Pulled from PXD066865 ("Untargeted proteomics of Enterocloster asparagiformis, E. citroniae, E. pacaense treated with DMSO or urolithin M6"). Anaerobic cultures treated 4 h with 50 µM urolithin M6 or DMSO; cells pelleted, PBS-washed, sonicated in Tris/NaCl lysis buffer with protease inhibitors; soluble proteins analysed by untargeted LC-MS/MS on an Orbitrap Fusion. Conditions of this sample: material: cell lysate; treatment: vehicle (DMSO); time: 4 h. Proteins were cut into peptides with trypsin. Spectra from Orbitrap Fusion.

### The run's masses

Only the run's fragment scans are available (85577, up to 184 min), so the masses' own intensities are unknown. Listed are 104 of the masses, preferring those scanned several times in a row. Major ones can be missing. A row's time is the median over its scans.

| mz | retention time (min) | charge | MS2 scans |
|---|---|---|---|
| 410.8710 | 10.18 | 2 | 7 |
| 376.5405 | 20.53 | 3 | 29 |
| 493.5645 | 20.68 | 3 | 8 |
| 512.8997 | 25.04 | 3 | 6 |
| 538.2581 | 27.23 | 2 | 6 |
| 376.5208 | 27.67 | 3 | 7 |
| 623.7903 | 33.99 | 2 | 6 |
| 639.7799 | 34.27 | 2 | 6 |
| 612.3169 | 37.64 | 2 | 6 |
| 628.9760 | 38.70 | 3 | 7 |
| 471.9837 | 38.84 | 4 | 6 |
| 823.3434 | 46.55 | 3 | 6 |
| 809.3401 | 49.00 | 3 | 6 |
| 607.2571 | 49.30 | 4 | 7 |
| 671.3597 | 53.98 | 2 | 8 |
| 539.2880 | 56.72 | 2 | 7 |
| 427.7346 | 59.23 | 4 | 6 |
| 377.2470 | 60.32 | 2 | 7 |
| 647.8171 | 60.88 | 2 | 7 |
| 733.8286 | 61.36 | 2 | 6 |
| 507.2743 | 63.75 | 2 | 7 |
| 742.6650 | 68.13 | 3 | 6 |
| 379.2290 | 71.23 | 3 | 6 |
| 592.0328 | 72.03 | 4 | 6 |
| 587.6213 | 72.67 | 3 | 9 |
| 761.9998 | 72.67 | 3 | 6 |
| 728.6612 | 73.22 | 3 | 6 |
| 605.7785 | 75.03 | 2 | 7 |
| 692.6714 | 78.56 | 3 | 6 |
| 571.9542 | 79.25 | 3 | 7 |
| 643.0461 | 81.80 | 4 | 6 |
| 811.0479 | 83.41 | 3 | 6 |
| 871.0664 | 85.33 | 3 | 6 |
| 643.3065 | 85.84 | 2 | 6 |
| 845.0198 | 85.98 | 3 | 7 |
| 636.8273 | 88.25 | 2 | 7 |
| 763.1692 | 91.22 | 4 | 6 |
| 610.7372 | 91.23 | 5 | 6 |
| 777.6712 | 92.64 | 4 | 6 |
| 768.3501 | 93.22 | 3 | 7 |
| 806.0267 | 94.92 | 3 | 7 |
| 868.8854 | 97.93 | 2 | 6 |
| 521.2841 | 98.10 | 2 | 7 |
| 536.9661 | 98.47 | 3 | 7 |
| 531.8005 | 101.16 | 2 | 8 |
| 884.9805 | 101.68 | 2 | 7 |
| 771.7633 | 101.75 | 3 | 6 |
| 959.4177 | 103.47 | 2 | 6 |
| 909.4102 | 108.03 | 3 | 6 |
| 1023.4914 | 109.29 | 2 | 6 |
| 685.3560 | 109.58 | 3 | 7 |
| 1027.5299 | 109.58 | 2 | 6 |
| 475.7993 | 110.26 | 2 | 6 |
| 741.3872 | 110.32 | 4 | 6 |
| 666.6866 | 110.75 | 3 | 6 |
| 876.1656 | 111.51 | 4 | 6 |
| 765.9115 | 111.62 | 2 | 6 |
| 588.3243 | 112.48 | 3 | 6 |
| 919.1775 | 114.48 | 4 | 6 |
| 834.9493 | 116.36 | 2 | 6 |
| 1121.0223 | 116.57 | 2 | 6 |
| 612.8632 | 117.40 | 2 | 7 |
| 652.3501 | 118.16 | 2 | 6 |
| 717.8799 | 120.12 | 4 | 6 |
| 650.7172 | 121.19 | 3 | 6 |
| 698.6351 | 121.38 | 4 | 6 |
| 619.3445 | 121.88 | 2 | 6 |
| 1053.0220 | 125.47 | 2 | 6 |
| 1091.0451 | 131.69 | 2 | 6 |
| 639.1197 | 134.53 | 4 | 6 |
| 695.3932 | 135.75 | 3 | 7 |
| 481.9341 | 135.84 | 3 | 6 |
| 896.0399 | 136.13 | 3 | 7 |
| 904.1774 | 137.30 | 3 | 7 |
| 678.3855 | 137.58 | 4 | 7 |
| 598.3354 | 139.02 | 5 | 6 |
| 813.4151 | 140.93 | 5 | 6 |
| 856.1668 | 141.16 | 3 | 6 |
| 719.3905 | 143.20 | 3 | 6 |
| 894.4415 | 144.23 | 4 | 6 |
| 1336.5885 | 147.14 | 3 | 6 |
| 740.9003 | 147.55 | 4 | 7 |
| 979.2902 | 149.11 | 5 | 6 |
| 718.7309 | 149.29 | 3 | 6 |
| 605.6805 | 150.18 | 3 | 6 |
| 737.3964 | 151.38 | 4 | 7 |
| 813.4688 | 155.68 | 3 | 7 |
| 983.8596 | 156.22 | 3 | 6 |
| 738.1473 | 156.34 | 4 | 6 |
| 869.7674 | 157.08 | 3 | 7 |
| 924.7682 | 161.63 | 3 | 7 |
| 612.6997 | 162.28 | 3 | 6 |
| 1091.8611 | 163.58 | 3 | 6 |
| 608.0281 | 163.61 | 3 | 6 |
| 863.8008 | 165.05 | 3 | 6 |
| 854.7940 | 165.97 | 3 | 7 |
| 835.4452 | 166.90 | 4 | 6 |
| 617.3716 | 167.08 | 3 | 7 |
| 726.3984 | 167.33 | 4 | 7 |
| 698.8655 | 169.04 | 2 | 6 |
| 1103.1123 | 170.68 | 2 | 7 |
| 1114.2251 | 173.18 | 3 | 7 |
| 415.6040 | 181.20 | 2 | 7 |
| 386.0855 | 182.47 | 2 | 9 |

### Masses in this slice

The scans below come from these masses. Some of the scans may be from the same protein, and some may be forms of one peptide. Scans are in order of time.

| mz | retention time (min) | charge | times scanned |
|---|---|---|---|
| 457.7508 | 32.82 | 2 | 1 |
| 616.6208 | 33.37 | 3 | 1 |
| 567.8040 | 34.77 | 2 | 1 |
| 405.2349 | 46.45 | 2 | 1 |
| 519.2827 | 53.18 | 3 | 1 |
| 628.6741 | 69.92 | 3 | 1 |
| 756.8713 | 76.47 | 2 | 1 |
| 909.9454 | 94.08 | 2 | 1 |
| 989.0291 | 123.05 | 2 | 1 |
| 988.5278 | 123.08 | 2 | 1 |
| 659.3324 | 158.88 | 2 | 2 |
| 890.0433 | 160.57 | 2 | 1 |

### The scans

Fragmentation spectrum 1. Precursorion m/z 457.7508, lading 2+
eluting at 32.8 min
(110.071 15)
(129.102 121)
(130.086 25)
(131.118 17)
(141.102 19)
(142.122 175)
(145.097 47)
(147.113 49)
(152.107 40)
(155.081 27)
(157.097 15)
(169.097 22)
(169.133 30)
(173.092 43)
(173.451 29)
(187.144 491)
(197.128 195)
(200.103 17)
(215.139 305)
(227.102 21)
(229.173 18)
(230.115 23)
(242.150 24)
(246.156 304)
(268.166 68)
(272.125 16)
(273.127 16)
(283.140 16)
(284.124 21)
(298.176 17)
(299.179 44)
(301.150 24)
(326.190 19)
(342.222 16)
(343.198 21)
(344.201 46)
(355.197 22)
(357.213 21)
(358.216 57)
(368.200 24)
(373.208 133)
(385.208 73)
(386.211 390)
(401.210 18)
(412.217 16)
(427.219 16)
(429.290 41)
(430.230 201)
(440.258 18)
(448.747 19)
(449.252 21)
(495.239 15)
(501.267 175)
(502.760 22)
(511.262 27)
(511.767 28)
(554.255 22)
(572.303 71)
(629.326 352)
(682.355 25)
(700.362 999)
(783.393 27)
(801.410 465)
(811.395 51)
Match: ITAGAAGPEK (prob. 99%)
Annotated peaks: 129.102 y1-H2O, 130.086 y1-NH3, 145.097 int. TA-CO, 147.113 y1, 155.081 int. GP, 173.092 int. TA, 187.144 a2, 197.128 b2-H2O, 200.103 int. AGA, 215.139 b2, 227.102 int. PE, 230.115 int. TAG, 268.166 b3-H2O, 284.124 int. GPE, 301.150 int. TAGA, 343.198 b4, 355.197 y3-H2O, 373.208 y3, 401.210 y9²⁺, 412.217 y4-H2O, 430.230 y4, 448.747 p-H2O²⁺, 449.252 p-H2O²⁺ isotope, 501.267 y5, 572.303 y6, 629.326 y7, 682.355 y8-H2O, 700.362 y8, 783.393 y9-H2O, 801.410 y9

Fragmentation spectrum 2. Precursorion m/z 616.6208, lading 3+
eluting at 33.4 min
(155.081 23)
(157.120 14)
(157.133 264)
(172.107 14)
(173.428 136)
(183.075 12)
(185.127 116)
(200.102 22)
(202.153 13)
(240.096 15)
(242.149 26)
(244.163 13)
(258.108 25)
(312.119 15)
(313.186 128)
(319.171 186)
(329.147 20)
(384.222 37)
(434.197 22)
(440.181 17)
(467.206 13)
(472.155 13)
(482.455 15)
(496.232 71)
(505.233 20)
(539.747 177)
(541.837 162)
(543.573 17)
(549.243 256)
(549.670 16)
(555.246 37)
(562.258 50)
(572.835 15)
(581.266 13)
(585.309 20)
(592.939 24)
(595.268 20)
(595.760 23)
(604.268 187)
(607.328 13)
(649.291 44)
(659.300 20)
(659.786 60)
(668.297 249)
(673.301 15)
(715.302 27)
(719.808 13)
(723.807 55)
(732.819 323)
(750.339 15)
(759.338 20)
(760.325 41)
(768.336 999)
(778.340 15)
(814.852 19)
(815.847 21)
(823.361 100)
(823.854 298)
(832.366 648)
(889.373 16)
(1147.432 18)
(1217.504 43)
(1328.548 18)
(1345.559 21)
Match: ALQAEQESGRESGADSGR (prob. 99%)
Annotated peaks: 157.133 a2, 172.107 int. QA-CO, 185.127 b2, 200.102 int. QA, 240.096 int. EQ-H2O, 242.149 int. LQ, 258.108 int. EQ, 313.186 b3, 319.171 y3, 329.147 int. QAE, 384.222 b4, 434.197 y4, 496.232 y10²⁺, 505.233 y5, 539.747 y11²⁺, 555.246 y16³⁺, 562.258 y6, 592.939 y17³⁺, 595.268 y12-H2O²⁺, 595.760 y12-NH3²⁺, 604.268 y12²⁺, 649.291 y7, 659.786 y13-NH3²⁺, 668.297 y13²⁺, 723.807 y14-H2O²⁺, 732.819 y14²⁺, 759.338 y15-H2O²⁺, 760.325 y8-H2O, 768.336 y15²⁺, 778.340 y8, 823.361 y16-H2O²⁺, 823.854 y16-NH3²⁺, 832.366 y16²⁺

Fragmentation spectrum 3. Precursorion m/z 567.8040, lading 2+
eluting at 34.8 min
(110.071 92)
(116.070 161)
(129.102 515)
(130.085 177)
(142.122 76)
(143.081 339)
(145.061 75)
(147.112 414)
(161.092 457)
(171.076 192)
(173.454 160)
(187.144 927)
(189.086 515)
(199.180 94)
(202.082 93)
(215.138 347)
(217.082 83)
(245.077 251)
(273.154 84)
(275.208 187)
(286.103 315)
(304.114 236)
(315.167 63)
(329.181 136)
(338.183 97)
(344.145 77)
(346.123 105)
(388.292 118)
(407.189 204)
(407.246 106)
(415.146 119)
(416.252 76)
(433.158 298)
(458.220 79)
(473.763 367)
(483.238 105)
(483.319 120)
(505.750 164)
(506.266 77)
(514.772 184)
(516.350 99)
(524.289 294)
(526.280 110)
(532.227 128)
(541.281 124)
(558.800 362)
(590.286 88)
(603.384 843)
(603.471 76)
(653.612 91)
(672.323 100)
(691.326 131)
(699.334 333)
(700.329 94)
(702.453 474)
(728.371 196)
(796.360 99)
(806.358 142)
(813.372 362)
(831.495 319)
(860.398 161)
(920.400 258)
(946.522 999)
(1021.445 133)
Match: STDEVSQLKK (prob. 99%)
Annotated peaks: 129.102 y1-H2O, 130.085 y1-NH3, 147.112 y1, 161.092 a2, 171.076 b2-H2O, 189.086 b2, 217.082 int. TD, 245.077 int. DE, 275.208 y2, 286.103 b3-H2O, 304.114 b3, 315.167 int. VSQ, 329.181 int. SQL, 344.145 int. DEV, 346.123 int. TDE, 388.292 y3, 407.246 y7-H2O²⁺, 415.146 b4-H2O, 416.252 y7²⁺, 433.158 b4, 473.763 y8²⁺, 516.350 y4, 524.289 y9²⁺, 532.227 b5, 558.800 p-H2O²⁺, 603.384 y5, 702.453 y6, 831.495 y7, 860.398 b8, 946.522 y8

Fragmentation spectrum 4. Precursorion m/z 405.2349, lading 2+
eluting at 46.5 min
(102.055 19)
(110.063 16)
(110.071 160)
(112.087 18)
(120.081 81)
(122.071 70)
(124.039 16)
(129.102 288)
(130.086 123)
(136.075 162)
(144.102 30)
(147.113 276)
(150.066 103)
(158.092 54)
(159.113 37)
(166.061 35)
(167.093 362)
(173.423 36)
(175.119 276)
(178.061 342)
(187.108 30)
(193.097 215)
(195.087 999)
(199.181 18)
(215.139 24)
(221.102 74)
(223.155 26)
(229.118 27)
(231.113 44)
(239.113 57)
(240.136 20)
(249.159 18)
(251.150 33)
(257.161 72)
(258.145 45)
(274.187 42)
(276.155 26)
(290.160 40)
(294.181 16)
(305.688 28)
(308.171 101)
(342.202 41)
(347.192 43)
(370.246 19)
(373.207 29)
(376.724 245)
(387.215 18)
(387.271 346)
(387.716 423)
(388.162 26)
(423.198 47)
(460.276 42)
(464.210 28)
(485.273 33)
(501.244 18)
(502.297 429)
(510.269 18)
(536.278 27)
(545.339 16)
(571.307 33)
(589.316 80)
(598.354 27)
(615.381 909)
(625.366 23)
Match: GHLDLVR (prob. 99%)
Annotated peaks: 110.071 immonium H, 112.087 immonium R-NH3, 158.092 y1-NH3, 167.093 a2, 175.119 y1, 195.087 b2, 223.155 int. HL-CO, 229.118 int. LD, 251.150 int. HL, 257.161 y2-NH3, 274.187 y2, 290.160 b3-H2O, 308.171 b3, 342.202 int. LDL, 370.246 y3-NH3, 376.724 y6²⁺, 387.271 y3, 423.198 b4, 485.273 y4-NH3, 502.297 y4, 536.278 b5, 598.354 y5-NH3, 615.381 y5

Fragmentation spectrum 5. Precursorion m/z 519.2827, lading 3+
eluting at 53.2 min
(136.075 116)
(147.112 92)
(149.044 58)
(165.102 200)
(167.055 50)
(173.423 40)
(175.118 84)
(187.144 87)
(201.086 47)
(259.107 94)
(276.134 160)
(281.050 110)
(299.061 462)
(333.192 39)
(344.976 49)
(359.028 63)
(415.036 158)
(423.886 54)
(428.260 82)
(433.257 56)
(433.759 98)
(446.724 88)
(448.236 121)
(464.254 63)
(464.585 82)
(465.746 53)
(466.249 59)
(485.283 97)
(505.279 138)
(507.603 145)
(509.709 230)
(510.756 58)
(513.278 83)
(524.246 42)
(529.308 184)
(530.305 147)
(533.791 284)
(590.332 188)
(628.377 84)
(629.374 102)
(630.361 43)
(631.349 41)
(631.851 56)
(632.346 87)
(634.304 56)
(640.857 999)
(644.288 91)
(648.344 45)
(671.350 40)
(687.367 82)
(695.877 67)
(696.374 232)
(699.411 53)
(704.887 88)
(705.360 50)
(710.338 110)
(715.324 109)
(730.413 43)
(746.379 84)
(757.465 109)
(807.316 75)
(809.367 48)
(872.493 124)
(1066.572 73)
Match: FQTIGHDKVNQLR (prob. 99%)
Annotated peaks: 175.118 y1, 259.107 b2-NH3, 276.134 b2, 505.279 y8²⁺, 513.278 p-H2O³⁺, 530.305 y4, 533.791 y9²⁺, 590.332 y10²⁺, 629.374 y5, 631.851 y11-H2O²⁺, 632.346 y11-NH3²⁺, 640.857 y11²⁺, 695.877 y12-H2O²⁺, 696.374 y12-NH3²⁺, 704.887 y12²⁺, 757.465 y6, 872.493 y7, 1066.572 y9

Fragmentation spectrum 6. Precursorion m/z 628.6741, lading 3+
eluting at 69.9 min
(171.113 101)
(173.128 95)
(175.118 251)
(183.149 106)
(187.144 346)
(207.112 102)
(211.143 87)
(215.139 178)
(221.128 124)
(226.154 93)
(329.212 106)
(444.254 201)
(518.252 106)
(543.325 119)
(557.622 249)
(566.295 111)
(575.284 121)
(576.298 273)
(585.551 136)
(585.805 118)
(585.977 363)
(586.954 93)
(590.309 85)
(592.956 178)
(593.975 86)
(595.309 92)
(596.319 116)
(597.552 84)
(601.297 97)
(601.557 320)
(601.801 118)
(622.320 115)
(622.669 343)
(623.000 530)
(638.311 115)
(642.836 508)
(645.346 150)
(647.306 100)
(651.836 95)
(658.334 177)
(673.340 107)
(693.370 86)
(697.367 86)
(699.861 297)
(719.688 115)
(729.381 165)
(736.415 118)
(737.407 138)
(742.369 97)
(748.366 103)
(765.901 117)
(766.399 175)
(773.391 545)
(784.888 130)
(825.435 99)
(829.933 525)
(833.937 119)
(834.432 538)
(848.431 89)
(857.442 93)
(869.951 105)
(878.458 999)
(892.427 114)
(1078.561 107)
Match: KPLFNPQGDTEVNLRR (prob. 99%)
Annotated peaks: 175.118 y1, 226.154 b2, 329.212 y5²⁺, 444.254 y7²⁺, 585.977 y15³⁺, 622.669 p-H2O³⁺, 623.000 p-NH3³⁺, 642.836 y11²⁺, 697.367 int. PLFNPQ, 699.861 y12²⁺, 773.391 y13²⁺, 829.933 y14²⁺, 869.951 y15-NH3²⁺, 878.458 y15²⁺

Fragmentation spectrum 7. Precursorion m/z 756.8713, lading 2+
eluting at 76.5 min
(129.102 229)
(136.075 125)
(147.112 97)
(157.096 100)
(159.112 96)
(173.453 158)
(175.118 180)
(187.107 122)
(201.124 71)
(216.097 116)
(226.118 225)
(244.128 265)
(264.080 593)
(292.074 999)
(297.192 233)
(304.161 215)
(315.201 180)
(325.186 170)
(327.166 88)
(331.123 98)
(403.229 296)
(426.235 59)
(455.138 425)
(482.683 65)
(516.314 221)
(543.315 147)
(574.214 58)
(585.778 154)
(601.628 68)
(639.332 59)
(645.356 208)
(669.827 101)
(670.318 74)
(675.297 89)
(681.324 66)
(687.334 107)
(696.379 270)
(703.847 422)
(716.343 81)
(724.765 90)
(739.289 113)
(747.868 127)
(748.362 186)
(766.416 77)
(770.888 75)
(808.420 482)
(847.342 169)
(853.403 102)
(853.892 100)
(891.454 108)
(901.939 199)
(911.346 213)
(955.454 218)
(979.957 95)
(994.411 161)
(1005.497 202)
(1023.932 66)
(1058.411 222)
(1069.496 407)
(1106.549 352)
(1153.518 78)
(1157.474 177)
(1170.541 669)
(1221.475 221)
Match: VGSVTNM[Oxidation]YEIVER (prob. 99%)
Annotated peaks: 129.102 a2, 136.075 immonium Y, 157.096 b2, 175.118 y1, 226.118 b3-H2O, 244.128 b3, 304.161 y2, 325.186 b4-H2O, 403.229 y3, 426.235 b5-H2O, 516.314 y4, 585.778 y9²⁺, 645.356 y5, 669.827 y11-H2O²⁺, 670.318 y11-NH3²⁺, 747.868 p-H2O²⁺, 748.362 p-NH3²⁺, 808.420 y6, 891.454 y7-CH4SO, 955.454 y7, 1005.497 y8-CH4SO, 1069.496 y8, 1106.549 y9-CH4SO, 1153.518 y9-NH3, 1170.541 y9

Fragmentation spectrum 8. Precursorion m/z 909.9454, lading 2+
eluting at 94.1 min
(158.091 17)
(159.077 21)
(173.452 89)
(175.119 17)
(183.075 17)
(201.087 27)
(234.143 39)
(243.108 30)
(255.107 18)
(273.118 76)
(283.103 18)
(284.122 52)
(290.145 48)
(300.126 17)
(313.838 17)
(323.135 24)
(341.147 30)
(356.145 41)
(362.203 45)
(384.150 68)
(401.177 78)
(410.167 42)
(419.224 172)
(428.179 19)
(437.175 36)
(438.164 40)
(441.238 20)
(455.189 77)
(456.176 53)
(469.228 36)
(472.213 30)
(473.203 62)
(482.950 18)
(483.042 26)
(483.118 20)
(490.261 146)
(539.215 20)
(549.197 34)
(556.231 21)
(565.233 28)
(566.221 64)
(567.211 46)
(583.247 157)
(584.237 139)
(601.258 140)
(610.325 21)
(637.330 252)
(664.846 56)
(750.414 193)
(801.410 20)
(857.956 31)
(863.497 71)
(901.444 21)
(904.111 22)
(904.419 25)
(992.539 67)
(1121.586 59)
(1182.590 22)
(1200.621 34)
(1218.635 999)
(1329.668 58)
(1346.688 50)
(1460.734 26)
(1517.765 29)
Match: EATGNQPEEIIFAGGASK (prob. 99%)
Annotated peaks: 159.077 int. TG, 183.075 b2-H2O, 201.087 b2, 234.143 y2, 243.108 int. NQ, 255.107 int. TGN-H2O, 273.118 int. TGN, 284.122 b3-H2O, 341.147 b4-H2O, 356.145 int. PEE, 362.203 y4, 401.177 int. TGNQ, 419.224 y5, 455.189 b5-H2O, 456.176 b5-NH3, 469.228 int. PEEI, 473.203 b5, 490.261 y6, 583.247 b6-H2O, 601.258 b6, 637.330 y7, 664.846 y13-H2O²⁺, 750.414 y8, 863.497 y9, 992.539 y10, 1121.586 y11, 1200.621 y12-H2O, 1218.635 y12, 1329.668 y13-NH3, 1346.688 y13, 1460.734 y14, 1517.765 y15

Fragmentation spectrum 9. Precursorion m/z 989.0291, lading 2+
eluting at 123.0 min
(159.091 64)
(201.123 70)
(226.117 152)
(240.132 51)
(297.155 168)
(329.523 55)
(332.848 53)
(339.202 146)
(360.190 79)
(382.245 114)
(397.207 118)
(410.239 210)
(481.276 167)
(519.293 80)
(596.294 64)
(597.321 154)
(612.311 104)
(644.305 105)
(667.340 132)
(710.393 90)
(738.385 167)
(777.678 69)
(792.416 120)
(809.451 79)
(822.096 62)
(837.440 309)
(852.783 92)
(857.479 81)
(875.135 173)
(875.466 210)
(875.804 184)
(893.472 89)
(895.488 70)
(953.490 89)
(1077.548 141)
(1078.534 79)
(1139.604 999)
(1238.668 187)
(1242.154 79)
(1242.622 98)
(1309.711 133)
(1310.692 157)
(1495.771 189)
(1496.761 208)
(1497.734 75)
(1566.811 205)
Match: APQIAGEAVPGQFLSLYSK selected as M+1 (prob. 99%)
Annotated peaks: 201.123 int. LS, 226.117 int. PQ, 297.155 b3, 339.202 int. PQI, 382.245 a4, 397.207 y3, 410.239 b4, 481.276 b5, 597.321 y5, 667.340 b7, 738.385 b8, 809.451 a9, 837.440 b9, 857.479 y7, 1139.604 y10, 1238.668 y11, 1309.711 y12, 1495.771 y14, 1566.811 y15

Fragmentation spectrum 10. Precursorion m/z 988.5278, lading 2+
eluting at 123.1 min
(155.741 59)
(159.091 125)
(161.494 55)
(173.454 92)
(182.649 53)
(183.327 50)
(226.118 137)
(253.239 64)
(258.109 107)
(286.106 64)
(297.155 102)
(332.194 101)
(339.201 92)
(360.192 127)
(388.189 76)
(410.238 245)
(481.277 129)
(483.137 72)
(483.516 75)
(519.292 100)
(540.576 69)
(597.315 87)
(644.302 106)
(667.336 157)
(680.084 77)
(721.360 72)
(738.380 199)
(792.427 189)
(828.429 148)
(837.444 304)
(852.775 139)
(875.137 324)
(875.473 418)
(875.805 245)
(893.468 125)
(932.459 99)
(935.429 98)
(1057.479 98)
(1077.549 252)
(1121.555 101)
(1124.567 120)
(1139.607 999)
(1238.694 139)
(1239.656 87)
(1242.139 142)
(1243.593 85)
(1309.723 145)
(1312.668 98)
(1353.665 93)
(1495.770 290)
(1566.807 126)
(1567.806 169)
Match: APQIAGEAVPGQFLSLYSK (prob. 90%)
Annotated peaks: 258.109 int. AGE, 297.155 b3, 339.201 int. PQI, 410.238 b4, 481.277 b5, 597.315 y5, 667.336 b7, 721.360 b8-NH3, 738.380 b8, 837.444 b9, 1139.607 y10, 1238.694 y11, 1309.723 y12, 1495.770 y14, 1566.807 y15, 1567.806 y15 isotope

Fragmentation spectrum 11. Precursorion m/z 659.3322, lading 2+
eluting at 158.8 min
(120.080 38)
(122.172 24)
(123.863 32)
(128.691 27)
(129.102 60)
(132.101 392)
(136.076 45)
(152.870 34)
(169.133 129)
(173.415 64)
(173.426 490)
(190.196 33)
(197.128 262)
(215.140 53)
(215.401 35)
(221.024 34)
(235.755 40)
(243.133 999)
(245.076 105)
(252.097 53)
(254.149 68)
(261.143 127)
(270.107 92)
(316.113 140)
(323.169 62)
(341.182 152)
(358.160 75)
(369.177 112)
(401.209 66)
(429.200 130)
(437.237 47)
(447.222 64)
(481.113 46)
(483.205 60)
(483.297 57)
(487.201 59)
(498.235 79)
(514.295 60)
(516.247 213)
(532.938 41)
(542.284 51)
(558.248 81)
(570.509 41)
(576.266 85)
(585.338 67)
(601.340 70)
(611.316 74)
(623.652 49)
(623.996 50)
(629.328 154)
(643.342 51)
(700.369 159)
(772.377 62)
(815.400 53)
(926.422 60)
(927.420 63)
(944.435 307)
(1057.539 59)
Match: DGPVFLADEIEL (prob. 99%)
Annotated peaks: 120.080 immonium F, 132.101 y1, 169.133 int. PV-CO, 197.128 int. PV, 243.133 y2-H2O, 245.076 int. DE, 252.097 b3-H2O, 254.149 int. GPV, 261.143 y2, 270.107 b3, 316.113 int. ADE, 341.182 a4, 358.160 int. DEI, 369.177 b4, 429.200 int. LADE, 447.222 int. FLAD, 487.201 int. DEIE, 498.235 b5-H2O, 516.247 b5, 611.316 b6-H2O, 629.328 b6, 643.342 int. PVFLAD, 700.369 b7, 815.400 b8, 926.422 b9-H2O, 927.420 b9-H2O isotope, 944.435 b9, 1057.539 b10

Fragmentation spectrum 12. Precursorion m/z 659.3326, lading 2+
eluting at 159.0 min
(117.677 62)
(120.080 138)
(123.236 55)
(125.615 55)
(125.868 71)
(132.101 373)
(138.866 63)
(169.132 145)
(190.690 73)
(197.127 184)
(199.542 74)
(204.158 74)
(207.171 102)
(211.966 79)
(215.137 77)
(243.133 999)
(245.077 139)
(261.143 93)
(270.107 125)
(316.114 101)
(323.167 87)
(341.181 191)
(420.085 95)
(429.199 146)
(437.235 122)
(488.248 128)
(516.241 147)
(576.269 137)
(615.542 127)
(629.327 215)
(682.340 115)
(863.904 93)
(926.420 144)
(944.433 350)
Same precursor as scan 11 and at about the same time. Shared peaks include scan 11's b3, b5, b6, b9, y1 and y2.
Match: DGPVFLADEIEL (prob. 99%)
Annotated peaks: 120.080 immonium F, 132.101 y1, 169.132 int. PV-CO, 197.127 int. PV, 243.133 y2-H2O, 245.077 int. DE, 261.143 y2, 270.107 b3, 316.114 int. ADE, 429.199 int. LADE, 488.248 a5, 516.241 b5, 629.327 b6, 926.420 b9-H2O, 944.433 b9

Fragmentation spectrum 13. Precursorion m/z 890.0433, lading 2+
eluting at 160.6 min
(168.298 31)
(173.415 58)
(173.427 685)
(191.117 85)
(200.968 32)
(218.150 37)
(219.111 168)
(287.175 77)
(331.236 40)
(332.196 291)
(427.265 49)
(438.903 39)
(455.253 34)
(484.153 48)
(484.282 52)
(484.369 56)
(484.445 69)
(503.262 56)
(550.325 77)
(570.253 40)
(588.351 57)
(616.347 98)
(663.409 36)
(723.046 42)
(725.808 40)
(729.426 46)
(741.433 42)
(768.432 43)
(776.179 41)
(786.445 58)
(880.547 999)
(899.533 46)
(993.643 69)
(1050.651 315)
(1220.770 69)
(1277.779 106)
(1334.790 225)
Match: AFLIGGGIGIPPLLELAK (prob. 99%)
Annotated peaks: 191.117 a2, 218.150 y2, 219.111 b2, 331.236 y3, 332.196 b3, 427.265 b4-H2O, 550.325 int. PPLLE, 588.351 a7, 616.347 b7, 663.409 int. PPLLEL, 729.426 b8, 768.432 b9-H2O, 786.445 b9, 880.547 y8, 899.533 b10, 993.643 y9, 1050.651 y10, 1220.770 y12, 1277.779 y13, 1334.790 y14

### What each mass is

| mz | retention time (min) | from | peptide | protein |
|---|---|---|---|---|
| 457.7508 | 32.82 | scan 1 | ITAGAAGPEK | yedF |
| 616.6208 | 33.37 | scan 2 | ALQAEQESGRESGADSGR | pyrK |
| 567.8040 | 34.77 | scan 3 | STDEVSQLKK | Autoinducer 2 (AI-2) kinase (A0ABV2FRA2) |
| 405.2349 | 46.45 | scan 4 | GHLDLVR | Autoinducer 2 (AI-2) kinase (A0ABV2FRA2) |
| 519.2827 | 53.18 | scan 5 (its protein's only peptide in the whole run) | FQTIGHDKVNQLR | Aminotransferase, class I/II (C0D5Z6) (rests on one peptide) |
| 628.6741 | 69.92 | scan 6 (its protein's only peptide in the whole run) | KPLFNPQGDTEVNLRR | Ribonucleoside-diphosphate reductase subunit beta (C0CT57) (rests on one peptide) |
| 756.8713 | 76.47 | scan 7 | VGSVTNM[Oxidation]YEIVER | yedF |
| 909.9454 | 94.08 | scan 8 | EATGNQPEEIIFAGGASK | Autoinducer 2 (AI-2) kinase (A0ABV2FRA2) |
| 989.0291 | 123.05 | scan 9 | APQIAGEAVPGQFLSLYSK selected as M+1 | pyrK |
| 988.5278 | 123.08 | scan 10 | APQIAGEAVPGQFLSLYSK | pyrK |
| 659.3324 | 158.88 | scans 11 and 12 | DGPVFLADEIEL | pyrK |
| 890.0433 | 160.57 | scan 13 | AFLIGGGIGIPPLLELAK | pyrK |

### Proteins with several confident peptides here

- Scans 1 and 7: 2 peptides of Sulfurtransferase-like selenium metabolism protein YedF (yedF, A0ABV1DBZ6, Enterocloster hominis). These scans cover residues 68-77 and 221-233 of its 243 residues.
- Scans 2, 9, 10, 11, 12 and 13: 4 peptides of Dihydroorotate dehydrogenase B (NAD(+)), electron transfer subunit (pyrK, A0A3E2VMP1, Enterocloster citroniae). These scans cover residues 27-45, 108-143 and 260-271 of its 271 residues.
- Scans 3, 4 and 8: 3 peptides of Autoinducer 2 (AI-2) kinase (ABID13_000128, A0ABV2FRA2, Enterocloster citroniae). These scans cover residues 108-117 and 398-422 of its 521 residues.